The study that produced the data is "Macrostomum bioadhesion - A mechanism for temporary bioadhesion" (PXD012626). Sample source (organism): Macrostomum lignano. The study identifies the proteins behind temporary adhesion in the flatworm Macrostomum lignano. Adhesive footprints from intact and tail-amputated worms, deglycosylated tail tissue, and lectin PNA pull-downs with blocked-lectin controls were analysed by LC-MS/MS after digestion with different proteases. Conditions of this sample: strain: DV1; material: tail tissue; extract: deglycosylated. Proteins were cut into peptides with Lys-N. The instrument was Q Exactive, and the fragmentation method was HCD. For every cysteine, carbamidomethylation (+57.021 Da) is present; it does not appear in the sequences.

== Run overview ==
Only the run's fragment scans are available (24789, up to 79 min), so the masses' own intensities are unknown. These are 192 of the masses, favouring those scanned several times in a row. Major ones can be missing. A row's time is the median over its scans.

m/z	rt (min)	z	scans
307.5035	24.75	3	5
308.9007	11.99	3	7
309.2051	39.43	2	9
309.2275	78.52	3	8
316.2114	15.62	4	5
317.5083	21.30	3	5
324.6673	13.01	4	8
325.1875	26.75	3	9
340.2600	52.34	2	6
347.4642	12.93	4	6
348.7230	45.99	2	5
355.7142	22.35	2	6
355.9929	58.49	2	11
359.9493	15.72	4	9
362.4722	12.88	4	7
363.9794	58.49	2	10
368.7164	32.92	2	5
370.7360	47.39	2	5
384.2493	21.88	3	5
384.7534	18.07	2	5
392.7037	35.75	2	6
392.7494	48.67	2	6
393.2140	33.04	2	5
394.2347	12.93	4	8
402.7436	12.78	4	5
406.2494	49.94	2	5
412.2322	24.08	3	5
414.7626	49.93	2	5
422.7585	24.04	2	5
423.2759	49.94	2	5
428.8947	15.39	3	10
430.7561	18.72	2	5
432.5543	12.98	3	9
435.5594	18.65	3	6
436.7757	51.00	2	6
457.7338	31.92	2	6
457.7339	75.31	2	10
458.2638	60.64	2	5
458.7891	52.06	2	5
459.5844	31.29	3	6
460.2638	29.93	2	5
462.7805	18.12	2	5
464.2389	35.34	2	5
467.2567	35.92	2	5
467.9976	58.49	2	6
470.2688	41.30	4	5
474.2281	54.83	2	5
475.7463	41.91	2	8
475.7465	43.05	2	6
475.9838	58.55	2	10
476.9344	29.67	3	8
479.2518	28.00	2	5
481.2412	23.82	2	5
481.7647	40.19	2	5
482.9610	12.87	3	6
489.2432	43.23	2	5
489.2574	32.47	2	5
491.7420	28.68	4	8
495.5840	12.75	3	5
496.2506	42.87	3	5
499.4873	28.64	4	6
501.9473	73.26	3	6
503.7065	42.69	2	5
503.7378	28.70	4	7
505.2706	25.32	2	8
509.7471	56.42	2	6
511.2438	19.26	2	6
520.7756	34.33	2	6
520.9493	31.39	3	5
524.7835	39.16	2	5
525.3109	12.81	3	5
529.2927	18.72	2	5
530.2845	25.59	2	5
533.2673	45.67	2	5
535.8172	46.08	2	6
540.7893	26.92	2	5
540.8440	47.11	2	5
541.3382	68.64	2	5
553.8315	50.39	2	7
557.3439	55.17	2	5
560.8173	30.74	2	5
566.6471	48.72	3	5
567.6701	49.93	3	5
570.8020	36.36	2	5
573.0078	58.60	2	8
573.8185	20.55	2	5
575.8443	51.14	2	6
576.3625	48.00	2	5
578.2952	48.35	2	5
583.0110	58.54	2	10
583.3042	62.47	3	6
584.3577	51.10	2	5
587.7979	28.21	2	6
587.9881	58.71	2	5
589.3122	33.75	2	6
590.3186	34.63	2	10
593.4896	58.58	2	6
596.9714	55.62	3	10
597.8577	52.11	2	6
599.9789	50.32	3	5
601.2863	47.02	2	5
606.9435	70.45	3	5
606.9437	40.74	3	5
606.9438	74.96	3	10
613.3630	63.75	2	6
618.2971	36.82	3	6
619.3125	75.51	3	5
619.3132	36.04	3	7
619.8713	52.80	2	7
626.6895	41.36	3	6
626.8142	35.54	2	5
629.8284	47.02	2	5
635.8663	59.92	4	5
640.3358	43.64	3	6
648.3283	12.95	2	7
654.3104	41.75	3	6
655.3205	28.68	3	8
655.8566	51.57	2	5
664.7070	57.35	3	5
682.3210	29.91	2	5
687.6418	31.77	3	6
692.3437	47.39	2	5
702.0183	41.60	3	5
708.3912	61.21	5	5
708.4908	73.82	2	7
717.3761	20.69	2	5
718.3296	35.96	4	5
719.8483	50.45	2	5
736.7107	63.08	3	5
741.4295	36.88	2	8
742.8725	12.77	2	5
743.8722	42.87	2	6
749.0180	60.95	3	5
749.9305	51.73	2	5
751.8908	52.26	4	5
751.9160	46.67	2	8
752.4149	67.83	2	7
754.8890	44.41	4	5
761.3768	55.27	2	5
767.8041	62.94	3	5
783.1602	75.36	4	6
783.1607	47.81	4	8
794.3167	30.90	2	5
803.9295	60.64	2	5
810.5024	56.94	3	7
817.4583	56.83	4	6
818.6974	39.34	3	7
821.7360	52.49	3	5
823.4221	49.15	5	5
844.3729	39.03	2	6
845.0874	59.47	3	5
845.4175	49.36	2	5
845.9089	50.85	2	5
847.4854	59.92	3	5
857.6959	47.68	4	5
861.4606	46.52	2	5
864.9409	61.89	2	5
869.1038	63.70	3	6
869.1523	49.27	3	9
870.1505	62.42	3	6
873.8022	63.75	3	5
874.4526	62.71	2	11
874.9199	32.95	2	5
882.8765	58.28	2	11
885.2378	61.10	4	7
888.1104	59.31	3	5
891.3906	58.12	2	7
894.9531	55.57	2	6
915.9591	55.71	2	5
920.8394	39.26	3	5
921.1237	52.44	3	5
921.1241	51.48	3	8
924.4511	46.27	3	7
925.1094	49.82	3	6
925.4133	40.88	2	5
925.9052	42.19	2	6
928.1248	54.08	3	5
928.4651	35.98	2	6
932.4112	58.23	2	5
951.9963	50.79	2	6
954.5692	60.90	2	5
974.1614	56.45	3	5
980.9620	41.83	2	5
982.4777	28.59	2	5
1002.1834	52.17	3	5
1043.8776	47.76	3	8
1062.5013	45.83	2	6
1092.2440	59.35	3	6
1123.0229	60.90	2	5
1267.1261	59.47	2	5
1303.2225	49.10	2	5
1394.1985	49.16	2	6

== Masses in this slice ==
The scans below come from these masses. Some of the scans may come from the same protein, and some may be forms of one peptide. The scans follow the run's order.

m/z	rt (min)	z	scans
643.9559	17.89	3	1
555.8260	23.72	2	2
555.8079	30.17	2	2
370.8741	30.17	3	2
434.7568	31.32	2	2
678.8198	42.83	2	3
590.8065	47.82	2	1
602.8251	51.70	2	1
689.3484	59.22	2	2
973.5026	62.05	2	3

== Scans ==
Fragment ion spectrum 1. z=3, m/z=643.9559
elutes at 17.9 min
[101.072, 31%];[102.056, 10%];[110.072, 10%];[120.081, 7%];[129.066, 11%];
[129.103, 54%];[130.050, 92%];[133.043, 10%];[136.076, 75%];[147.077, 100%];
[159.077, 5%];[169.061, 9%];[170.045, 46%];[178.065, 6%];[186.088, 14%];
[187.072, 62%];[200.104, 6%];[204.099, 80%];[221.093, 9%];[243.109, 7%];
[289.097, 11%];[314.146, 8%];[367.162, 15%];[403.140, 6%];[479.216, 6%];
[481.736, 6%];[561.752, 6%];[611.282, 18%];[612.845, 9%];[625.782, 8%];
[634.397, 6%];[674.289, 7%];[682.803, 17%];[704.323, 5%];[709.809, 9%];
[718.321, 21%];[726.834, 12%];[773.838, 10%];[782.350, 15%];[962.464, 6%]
Interpretation: KRFCNQQCQNAQYGQ
Assignment confidence: firm, 99%
From: a variant or close relative of WSC domain-containing protein (BOX15_Mlig024181g1, A0A267DDF4)
Matched peaks:
mz,ion
147.077,y1 +Q
204.099,y2 +G
367.162,y3 +Y
962.464,b7
481.736,b7^2
561.752,b8^2 +C
625.782,b9^2 +Q
682.803,b10^2 +N
718.321,b11^2 +A
782.350,b12^2 +Q
129.066,y1-H2O
130.050,y1-NH3
186.088,y2-H2O
187.072,y2-NH3
674.289,b10-NH3^2
709.809,b11-NH3^2
773.838,b12-NH3^2
200.104,int AQ
221.093,int YG
243.109,int NQ
289.097,int QC
314.146,int QNA
403.140,int CNQ
101.072,imm Q
120.081,imm F
133.043,imm C(cam)
136.076,imm Y

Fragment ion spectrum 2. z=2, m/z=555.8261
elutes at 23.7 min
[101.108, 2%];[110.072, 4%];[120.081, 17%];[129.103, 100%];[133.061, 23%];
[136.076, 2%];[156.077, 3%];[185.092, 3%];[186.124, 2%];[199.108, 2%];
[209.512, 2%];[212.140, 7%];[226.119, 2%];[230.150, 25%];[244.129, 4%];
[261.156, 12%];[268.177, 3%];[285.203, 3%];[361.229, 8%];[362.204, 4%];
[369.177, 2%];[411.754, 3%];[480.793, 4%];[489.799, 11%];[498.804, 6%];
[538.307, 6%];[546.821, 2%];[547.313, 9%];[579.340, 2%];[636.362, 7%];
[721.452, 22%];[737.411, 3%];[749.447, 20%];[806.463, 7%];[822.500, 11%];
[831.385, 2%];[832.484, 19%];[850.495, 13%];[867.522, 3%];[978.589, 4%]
Interpretation: KRFFGITKN
Assignment confidence: firm, 99%
From: a variant or close relative of WSC domain-containing protein (BOX15_Mlig024181g1, A0A267DDF4)
Matched peaks:
mz,ion
133.061,y1 +N
261.156,y2 +K
362.204,y3 +T
285.203,b2 +KR
579.340,b4 +FF
636.362,b5 +G
749.447,b6 +I
850.495,b7 +T
978.589,b8 +K
489.799,b8^2
244.129,y2-NH3
268.177,b2-NH3
832.484,b7-H2O
480.793,b8-H2O^2
101.108,a1
721.452,a6
822.500,a7
546.821,precursor-H2O^2
547.313,precursor-NH3^2
212.140,int TK-H2O
230.150,int TK
120.081,imm F

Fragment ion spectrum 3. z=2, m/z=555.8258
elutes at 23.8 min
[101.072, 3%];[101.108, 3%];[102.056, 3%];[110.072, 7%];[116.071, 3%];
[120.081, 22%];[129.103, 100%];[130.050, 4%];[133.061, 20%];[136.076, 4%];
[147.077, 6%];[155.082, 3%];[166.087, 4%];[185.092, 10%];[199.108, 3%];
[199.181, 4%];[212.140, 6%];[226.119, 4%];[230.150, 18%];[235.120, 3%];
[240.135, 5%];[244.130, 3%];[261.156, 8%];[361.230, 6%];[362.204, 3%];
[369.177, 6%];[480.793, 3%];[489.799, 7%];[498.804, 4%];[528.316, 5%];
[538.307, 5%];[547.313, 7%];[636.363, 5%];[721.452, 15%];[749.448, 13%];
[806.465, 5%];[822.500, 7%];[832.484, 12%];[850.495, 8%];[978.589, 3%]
The same precursor as scan 2 and at about the same time. The peaks in common include scan 2's b5, b6, b7, b8, b8^2, y1, y2 and y3.
Interpretation: KRFFGITKN
Assignment confidence: firm, 99%
From: a variant or close relative of WSC domain-containing protein (BOX15_Mlig024181g1, A0A267DDF4)
Matched peaks:
mz,ion
133.061,y1 +N
261.156,y2 +K
362.204,y3 +T
636.363,b5
749.448,b6 +I
850.495,b7 +T
978.589,b8 +K
489.799,b8^2
244.130,y2-NH3
832.484,b7-H2O
480.793,b8-H2O^2
101.108,a1
721.452,a6
822.500,a7
547.313,precursor-NH3^2
120.081,imm F

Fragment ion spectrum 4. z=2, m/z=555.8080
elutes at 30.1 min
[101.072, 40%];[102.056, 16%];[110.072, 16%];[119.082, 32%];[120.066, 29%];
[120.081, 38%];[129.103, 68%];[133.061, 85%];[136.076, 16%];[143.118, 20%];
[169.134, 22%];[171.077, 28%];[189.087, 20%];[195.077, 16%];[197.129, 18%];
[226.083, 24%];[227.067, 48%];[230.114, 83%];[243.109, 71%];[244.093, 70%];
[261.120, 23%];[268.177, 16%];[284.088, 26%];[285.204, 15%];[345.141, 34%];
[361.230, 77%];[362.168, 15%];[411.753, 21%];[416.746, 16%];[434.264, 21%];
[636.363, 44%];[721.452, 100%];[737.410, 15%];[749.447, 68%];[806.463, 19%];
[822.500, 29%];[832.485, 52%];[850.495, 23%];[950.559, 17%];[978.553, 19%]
Interpretation: KRFFGITQN
Assignment confidence: firm, 99%
From: WSC domain-containing protein (BOX15_Mlig024181g1, A0A267DDF4)
Matched peaks:
mz,ion
133.061,y1 +N
261.120,y2 +Q
362.168,y3 +T
285.204,b2 +KR
636.363,b5 +FFG
749.447,b6 +I
850.495,b7 +T
978.553,b8 +Q
243.109,y2-H2O
244.093,y2-NH3
345.141,y3-NH3
268.177,b2-NH3
832.485,b7-H2O
416.746,b7-H2O^2
721.452,a6
822.500,a7
950.559,a8
101.072,imm Q
120.081,imm F

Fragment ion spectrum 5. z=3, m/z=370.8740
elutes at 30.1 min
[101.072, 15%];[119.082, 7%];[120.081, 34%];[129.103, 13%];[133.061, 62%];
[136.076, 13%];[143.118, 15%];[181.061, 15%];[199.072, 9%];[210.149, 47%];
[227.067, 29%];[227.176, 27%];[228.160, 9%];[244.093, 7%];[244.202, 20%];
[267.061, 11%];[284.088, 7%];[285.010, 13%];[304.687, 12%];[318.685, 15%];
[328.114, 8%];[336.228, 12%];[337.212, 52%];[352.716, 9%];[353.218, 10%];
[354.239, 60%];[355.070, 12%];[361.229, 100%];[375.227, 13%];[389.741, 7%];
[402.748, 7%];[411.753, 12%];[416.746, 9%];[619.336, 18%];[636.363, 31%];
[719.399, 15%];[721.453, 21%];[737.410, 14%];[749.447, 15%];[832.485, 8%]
Same neutral mass as scan 4, at another charge and at about the same time. The peaks in common include scan 4's b5, b6 and y1.
Interpretation: KRFFGITQN
Assignment confidence: good, 90%
From: WSC domain-containing protein (BOX15_Mlig024181g1, A0A267DDF4)
Matched peaks:
mz,ion
133.061,y1 +N
636.363,b5
318.685,b5^2
749.447,b6 +I
375.227,b6^2
244.093,y2-NH3
619.336,b5-NH3
832.485,b7-H2O
416.746,b7-H2O^2
721.453,a6
101.072,imm Q
120.081,imm F

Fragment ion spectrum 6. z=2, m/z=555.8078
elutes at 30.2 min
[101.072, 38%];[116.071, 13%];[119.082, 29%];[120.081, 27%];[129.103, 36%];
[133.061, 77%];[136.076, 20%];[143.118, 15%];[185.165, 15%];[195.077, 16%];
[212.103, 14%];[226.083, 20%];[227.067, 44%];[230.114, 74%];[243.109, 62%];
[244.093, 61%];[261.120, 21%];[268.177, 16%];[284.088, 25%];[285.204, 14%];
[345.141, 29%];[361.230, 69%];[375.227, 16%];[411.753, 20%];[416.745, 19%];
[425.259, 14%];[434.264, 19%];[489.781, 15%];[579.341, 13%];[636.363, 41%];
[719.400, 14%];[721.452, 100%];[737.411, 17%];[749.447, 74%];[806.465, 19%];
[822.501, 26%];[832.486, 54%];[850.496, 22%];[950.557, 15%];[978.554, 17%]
The same precursor as scan 4 and at about the same time. Recurring here: scan 4's b2, b5, b6, b7, b8, y1 and y2.
Interpretation: KRFFGITQN
Assignment confidence: firm, 99%
From: WSC domain-containing protein (BOX15_Mlig024181g1, A0A267DDF4)
Matched peaks:
mz,ion
133.061,y1 +N
261.120,y2 +Q
285.204,b2 +KR
579.341,b4 +FF
636.363,b5 +G
749.447,b6 +I
375.227,b6^2
850.496,b7 +T
978.554,b8 +Q
489.781,b8^2
243.109,y2-H2O
244.093,y2-NH3
345.141,y3-NH3
268.177,b2-NH3
832.486,b7-H2O
416.745,b7-H2O^2
721.452,a6
822.501,a7
950.557,a8
212.103,int TQ-H2O
230.114,int TQ
101.072,imm Q
120.081,imm F

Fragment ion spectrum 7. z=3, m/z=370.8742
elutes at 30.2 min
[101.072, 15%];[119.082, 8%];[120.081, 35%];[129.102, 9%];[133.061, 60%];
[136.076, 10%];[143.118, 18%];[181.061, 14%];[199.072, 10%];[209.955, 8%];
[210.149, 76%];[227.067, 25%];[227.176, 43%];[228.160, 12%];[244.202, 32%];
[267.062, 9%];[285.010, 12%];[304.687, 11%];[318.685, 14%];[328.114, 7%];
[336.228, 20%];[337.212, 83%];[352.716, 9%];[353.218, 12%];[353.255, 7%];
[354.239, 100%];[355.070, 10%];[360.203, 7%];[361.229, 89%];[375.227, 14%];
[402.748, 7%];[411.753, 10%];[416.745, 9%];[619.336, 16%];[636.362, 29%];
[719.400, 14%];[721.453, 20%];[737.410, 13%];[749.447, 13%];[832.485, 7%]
Same neutral mass as scan 6, in a different charge state and at about the same time. The peaks in common include scan 6's b5, b6, b6^2 and y1.
Interpretation: KRFFGITQN
Assignment confidence: good, 90%
From: WSC domain-containing protein (BOX15_Mlig024181g1, A0A267DDF4)
Matched peaks:
mz,ion
133.061,y1 +N
636.362,b5
318.685,b5^2
749.447,b6 +I
375.227,b6^2
619.336,b5-NH3
832.485,b7-H2O
416.745,b7-H2O^2
721.453,a6
101.072,imm Q
120.081,imm F

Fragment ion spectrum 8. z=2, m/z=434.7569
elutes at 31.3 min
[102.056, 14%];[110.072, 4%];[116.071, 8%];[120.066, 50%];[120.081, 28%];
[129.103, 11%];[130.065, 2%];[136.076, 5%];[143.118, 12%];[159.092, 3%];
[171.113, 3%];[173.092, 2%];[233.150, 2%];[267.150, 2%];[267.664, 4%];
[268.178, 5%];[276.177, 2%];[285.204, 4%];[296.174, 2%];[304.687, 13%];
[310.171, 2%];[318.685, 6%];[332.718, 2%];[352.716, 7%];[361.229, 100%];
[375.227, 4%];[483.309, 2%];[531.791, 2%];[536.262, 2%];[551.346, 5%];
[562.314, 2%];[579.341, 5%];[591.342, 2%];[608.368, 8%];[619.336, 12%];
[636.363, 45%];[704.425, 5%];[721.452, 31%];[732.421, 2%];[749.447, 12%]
Against scan 5, this peptide measures about 242.10 Da lighter. Shared peaks include scan 5's b5, b5^2, b6 and b6^2.
Interpretation: KRFFGIT
Assignment confidence: firm, 99%
From: WSC domain-containing protein (BOX15_Mlig024181g1, A0A267DDF4)
Matched peaks:
mz,ion
120.066,y1 +T
233.150,y2 +I
285.204,b2 +KR
579.341,b4 +FF
636.363,b5 +G
318.685,b5^2
749.447,b6 +I
375.227,b6^2
102.056,y1-H2O
268.178,b2-NH3
562.314,b4-NH3
619.336,b5-NH3
310.171,b5-NH3^2
732.421,b6-NH3
551.346,a4
608.368,a5
721.452,a6
143.118,int GI-CO
171.113,int GI
120.081,imm F

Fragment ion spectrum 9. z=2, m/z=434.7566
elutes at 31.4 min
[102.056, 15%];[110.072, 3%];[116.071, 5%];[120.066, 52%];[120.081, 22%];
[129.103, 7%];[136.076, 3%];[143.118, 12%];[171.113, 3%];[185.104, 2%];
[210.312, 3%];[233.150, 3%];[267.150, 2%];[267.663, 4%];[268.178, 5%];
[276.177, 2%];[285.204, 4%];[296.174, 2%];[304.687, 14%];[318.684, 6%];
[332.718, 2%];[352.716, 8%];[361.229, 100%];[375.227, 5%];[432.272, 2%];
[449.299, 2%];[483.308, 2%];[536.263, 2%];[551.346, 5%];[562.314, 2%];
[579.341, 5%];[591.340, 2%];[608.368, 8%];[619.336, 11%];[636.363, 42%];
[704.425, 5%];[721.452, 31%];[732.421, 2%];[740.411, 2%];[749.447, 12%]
Same precursor as scan 8 and at about the same time. Shared peaks include scan 8's b2, b4, b5, b5^2, b6, b6^2, y1 and y2.
Interpretation: KRFFGIT
Assignment confidence: firm, 99%
From: WSC domain-containing protein (BOX15_Mlig024181g1, A0A267DDF4)
Matched peaks:
mz,ion
120.066,y1 +T
233.150,y2 +I
740.411,y6
285.204,b2 +KR
432.272,b3 +F
579.341,b4 +F
636.363,b5 +G
318.684,b5^2
749.447,b6 +I
375.227,b6^2
102.056,y1-H2O
268.178,b2-NH3
562.314,b4-NH3
619.336,b5-NH3
732.421,b6-NH3
551.346,a4
608.368,a5
721.452,a6
143.118,int GI-CO
171.113,int GI
120.081,imm F

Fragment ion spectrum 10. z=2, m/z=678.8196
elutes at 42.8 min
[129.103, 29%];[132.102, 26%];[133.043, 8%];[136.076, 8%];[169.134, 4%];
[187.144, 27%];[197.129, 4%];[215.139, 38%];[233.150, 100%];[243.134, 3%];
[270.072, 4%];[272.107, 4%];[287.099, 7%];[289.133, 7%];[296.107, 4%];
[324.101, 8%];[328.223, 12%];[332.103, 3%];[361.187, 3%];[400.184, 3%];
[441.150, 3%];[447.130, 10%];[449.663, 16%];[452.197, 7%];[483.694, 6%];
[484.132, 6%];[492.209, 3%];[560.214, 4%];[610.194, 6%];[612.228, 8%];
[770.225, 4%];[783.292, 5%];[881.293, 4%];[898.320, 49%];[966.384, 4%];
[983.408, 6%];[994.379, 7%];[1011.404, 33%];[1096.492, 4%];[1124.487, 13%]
Interpretation: KCYCGNDLLTL
Assignment confidence: firm, 99%
From: WSC domain-containing protein (BOX15_Mlig024181g1, A0A267DDF4)
Matched peaks:
mz,ion
132.102,y1 +L
233.150,y2 +T
289.133,b2 +KC
452.197,b3 +Y
612.228,b4 +C
783.292,b6 +GN
898.320,b7 +D
449.663,b7^2
1011.404,b8 +L
1124.487,b9 +L
215.139,y2-H2O
328.223,y3-H2O
272.107,b2-NH3
881.293,b7-NH3
441.150,b7-NH3^2
994.379,b8-NH3
983.408,a8
1096.492,a9
287.099,int GND
296.107,int CY-CO
324.101,int CY
332.103,int CGN
400.184,int GNDL
447.130,int CGND
484.132,int CYC
133.043,imm C(cam)
136.076,imm Y

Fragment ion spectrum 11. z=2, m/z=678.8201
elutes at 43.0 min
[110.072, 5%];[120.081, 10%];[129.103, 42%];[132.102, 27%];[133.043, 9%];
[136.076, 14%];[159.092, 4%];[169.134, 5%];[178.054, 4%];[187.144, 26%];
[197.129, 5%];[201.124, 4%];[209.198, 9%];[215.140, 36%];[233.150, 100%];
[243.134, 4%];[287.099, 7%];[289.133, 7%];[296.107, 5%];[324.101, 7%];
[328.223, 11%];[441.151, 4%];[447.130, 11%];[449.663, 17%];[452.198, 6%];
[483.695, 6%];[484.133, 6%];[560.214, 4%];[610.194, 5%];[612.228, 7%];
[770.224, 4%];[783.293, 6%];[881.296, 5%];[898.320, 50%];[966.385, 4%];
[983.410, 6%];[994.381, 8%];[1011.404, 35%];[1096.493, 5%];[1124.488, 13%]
The same precursor as scan 10 and at about the same time. Recurring here: scan 10's b4, b6, b7, b7^2, b8, b9, y1 and y2.
Interpretation: KCYCGNDLLTL
Assignment confidence: firm, 99%
From: WSC domain-containing protein (BOX15_Mlig024181g1, A0A267DDF4)
Matched peaks:
mz,ion
132.102,y1 +L
233.150,y2 +T
289.133,b2 +KC
452.198,b3 +Y
612.228,b4 +C
783.293,b6 +GN
898.320,b7 +D
449.663,b7^2
1011.404,b8 +L
1124.488,b9 +L
215.140,y2-H2O
328.223,y3-H2O
881.296,b7-NH3
441.151,b7-NH3^2
994.381,b8-NH3
983.410,a8
1096.493,a9
287.099,int GND
296.107,int CY-CO
324.101,int CY
447.130,int CGND
484.133,int CYC
133.043,imm C(cam)
136.076,imm Y

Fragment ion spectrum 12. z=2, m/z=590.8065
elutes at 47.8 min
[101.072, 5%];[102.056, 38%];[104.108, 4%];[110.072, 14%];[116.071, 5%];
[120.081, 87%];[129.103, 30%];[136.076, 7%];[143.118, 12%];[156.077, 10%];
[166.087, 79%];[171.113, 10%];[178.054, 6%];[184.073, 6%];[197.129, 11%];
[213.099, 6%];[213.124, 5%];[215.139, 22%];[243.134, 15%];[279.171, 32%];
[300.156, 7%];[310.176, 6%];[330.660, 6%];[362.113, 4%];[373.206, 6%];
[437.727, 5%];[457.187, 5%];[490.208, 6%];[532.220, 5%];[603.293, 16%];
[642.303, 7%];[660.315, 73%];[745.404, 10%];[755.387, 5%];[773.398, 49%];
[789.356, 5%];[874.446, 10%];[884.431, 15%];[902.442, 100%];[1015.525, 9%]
Interpretation: KCGGSLGIEIF
Assignment confidence: firm, 99%
From: a variant or close relative of WSC domain-containing protein (BOX15_Mlig024181g1, A0A267DDF4)
Matched peaks:
mz,ion
166.087,y1 +F
279.171,y2 +I
490.208,b5
603.293,b6 +L
660.315,b7 +G
330.660,b7^2
773.398,b8 +I
902.442,b9 +E
1015.525,b10 +I
642.303,b7-H2O
755.387,b8-H2O
884.431,b9-H2O
745.404,a8
874.446,a9
143.118,int LG-CO
171.113,int LG
215.139,int IE-CO
243.134,int IE
300.156,int GIE
362.113,int CGGS
102.056,imm E
120.081,imm F

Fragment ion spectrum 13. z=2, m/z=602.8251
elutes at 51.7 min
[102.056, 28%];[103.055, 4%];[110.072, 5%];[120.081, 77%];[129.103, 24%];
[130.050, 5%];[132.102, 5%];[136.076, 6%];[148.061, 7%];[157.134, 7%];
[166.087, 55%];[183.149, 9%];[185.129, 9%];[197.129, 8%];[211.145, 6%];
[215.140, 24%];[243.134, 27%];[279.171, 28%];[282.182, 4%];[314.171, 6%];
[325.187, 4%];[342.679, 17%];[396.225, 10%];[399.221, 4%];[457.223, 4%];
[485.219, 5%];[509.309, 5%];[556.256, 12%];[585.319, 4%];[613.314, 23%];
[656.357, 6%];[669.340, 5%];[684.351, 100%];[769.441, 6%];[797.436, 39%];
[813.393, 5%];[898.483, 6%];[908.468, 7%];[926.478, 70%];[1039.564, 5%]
Interpretation: KCGGPLAIEIF
Assignment confidence: firm, 99%
From: a variant or close relative of WSC domain-containing protein (BOX15_Mlig024181g1, A0A267DDF4)
Matched peaks:
mz,ion
166.087,y1 +F
279.171,y2 +I
613.314,b6
684.351,b7 +A
342.679,b7^2
797.436,b8 +I
399.221,b8^2
926.478,b9 +E
1039.564,b10 +I
908.468,b9-H2O
585.319,a6
656.357,a7
769.441,a8
898.483,a9
157.134,int LA-CO
183.149,int PL-CO
185.129,int LA
211.145,int PL
215.140,int IE-CO
243.134,int IE
282.182,int PLA
314.171,int AIE
325.187,int GGPL
102.056,imm E
120.081,imm F

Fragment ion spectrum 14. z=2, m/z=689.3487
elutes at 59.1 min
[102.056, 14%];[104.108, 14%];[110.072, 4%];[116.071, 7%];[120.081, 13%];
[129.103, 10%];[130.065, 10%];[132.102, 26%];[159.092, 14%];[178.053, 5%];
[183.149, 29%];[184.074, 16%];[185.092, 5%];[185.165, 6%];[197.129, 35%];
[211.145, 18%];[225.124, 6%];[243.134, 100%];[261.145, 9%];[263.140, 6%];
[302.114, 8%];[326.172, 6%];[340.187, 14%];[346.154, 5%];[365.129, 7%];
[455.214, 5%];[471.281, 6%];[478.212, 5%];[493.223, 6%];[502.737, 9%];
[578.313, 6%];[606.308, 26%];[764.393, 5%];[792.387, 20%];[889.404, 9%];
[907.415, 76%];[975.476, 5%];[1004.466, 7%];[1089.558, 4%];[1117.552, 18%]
Interpretation: KGCFLWDPIEL
Assignment confidence: firm, 99%
From: a variant or close relative of WSC domain-containing protein (BOX15_Mlig024181g1, A0A267DDF4)
Matched peaks:
mz,ion
132.102,y1 +L
261.145,y2 +E
471.281,y4 +PI
346.154,b3 +KGC
493.223,b4 +F
606.308,b5 +L
792.387,b6 +W
907.415,b7 +D
1004.466,b8 +P
502.737,b8^2
1117.552,b9 +I
243.134,y2-H2O
889.404,b7-H2O
578.313,a5
764.393,a6
1089.558,a9
183.149,int PI-CO
211.145,int PI
302.114,int WD
326.172,int DPI
340.187,int PIE
365.129,int GCF
455.214,int DPIE
478.212,int GCFL
102.056,imm E
120.081,imm F
159.092,imm W

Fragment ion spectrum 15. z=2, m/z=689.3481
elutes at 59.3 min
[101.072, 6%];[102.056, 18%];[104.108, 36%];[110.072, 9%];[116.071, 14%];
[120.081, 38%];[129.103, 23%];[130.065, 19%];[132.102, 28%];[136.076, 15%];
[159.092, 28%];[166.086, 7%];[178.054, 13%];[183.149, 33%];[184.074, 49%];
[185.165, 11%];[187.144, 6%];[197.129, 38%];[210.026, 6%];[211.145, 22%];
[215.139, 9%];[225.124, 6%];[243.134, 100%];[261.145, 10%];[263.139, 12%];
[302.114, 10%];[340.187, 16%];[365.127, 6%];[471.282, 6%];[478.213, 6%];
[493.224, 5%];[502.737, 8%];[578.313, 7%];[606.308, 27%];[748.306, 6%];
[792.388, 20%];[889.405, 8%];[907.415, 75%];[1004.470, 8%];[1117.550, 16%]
The same precursor as scan 14 and at about the same time. Shared peaks include scan 14's b6, b7, b8, b8^2, b9, y1, y2 and y4.
Interpretation: KGCFLWDPIEL
Assignment confidence: firm, 99%
From: a variant or close relative of WSC domain-containing protein (BOX15_Mlig024181g1, A0A267DDF4)
Matched peaks:
mz,ion
132.102,y1 +L
261.145,y2 +E
471.282,y4 +PI
493.224,b4
606.308,b5 +L
792.388,b6 +W
907.415,b7 +D
1004.470,b8 +P
502.737,b8^2
1117.550,b9 +I
243.134,y2-H2O
889.405,b7-H2O
578.313,a5
183.149,int PI-CO
211.145,int PI
302.114,int WD
340.187,int PIE
365.127,int GCF
478.213,int GCFL
102.056,imm E
120.081,imm F
159.092,imm W

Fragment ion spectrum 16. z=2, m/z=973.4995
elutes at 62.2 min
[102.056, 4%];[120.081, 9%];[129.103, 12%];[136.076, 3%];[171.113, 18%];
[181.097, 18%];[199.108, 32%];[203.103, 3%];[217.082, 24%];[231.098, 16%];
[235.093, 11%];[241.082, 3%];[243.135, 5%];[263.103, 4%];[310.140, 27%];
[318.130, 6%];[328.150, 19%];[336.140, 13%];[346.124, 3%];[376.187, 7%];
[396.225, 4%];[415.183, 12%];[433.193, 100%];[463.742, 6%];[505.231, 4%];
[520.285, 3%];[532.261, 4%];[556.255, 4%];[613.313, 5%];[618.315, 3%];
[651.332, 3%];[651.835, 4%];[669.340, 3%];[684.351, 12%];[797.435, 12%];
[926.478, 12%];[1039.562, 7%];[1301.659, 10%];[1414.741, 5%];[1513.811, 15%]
Against scan 13, the neutral mass is about 741.35 Da heavier. Shared peaks include that scan's b6, b7, b8, b9 and b10.
Interpretation: KCGGPLAIEIFDLVPTES
Assignment confidence: firm, 99%
From: a variant or close relative of WSC domain-containing protein (BOX15_Mlig024181g1, A0A267DDF4)
Matched peaks:
mz,ion
235.093,y2 +ES
336.140,y3 +T
433.193,y4 +P
532.261,y5 +V
613.313,b6
684.351,b7 +A
797.435,b8 +I
926.478,b9 +E
463.742,b9^2
1039.562,b10 +I
520.285,b10^2
1301.659,b12 +FD
651.332,b12^2
1414.741,b13 +L
1513.811,b14 +V
217.082,y2-H2O
318.130,y3-H2O
415.183,y4-H2O
171.113,int PT-CO
181.097,int PT-H2O
199.108,int PT
203.103,int TE-CO
231.098,int TE
243.135,int IE
263.103,int FD
310.140,int PTE-H2O
328.150,int PTE
376.187,int IFD
505.231,int EIFD
102.056,imm E
120.081,imm F
651.835,b12^2 13C

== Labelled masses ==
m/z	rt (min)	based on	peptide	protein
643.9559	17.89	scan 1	KRFCNQQCQNAQYGQ	a variant or close relative of WSC domain-containing protein (A0A267DDF4)
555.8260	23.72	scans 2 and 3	KRFFGITKN	a variant or close relative of WSC domain-containing protein (A0A267DDF4)
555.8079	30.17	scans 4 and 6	KRFFGITQN	WSC domain-containing protein (A0A267DDF4)
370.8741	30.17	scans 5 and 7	KRFFGITQN	WSC domain-containing protein (A0A267DDF4)
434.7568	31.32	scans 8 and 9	KRFFGIT	WSC domain-containing protein (A0A267DDF4)
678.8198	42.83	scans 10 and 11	KCYCGNDLLTL	WSC domain-containing protein (A0A267DDF4)
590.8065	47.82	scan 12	KCGGSLGIEIF	a variant or close relative of WSC domain-containing protein (A0A267DDF4)
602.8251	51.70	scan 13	KCGGPLAIEIF	a variant or close relative of WSC domain-containing protein (A0A267DDF4)
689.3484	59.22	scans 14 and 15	KGCFLWDPIEL	a variant or close relative of WSC domain-containing protein (A0A267DDF4)
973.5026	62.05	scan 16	KCGGPLAIEIFDLVPTES	a variant or close relative of WSC domain-containing protein (A0A267DDF4)

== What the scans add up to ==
- Scans 1, 2, 3, 4, 5, 6, 7, 8, 9, 10, 11, 12, 13, 14, 15 and 16: 9 peptides of WSC domain-containing protein (BOX15_Mlig024181g1, A0A267DDF4) or of its close relatives.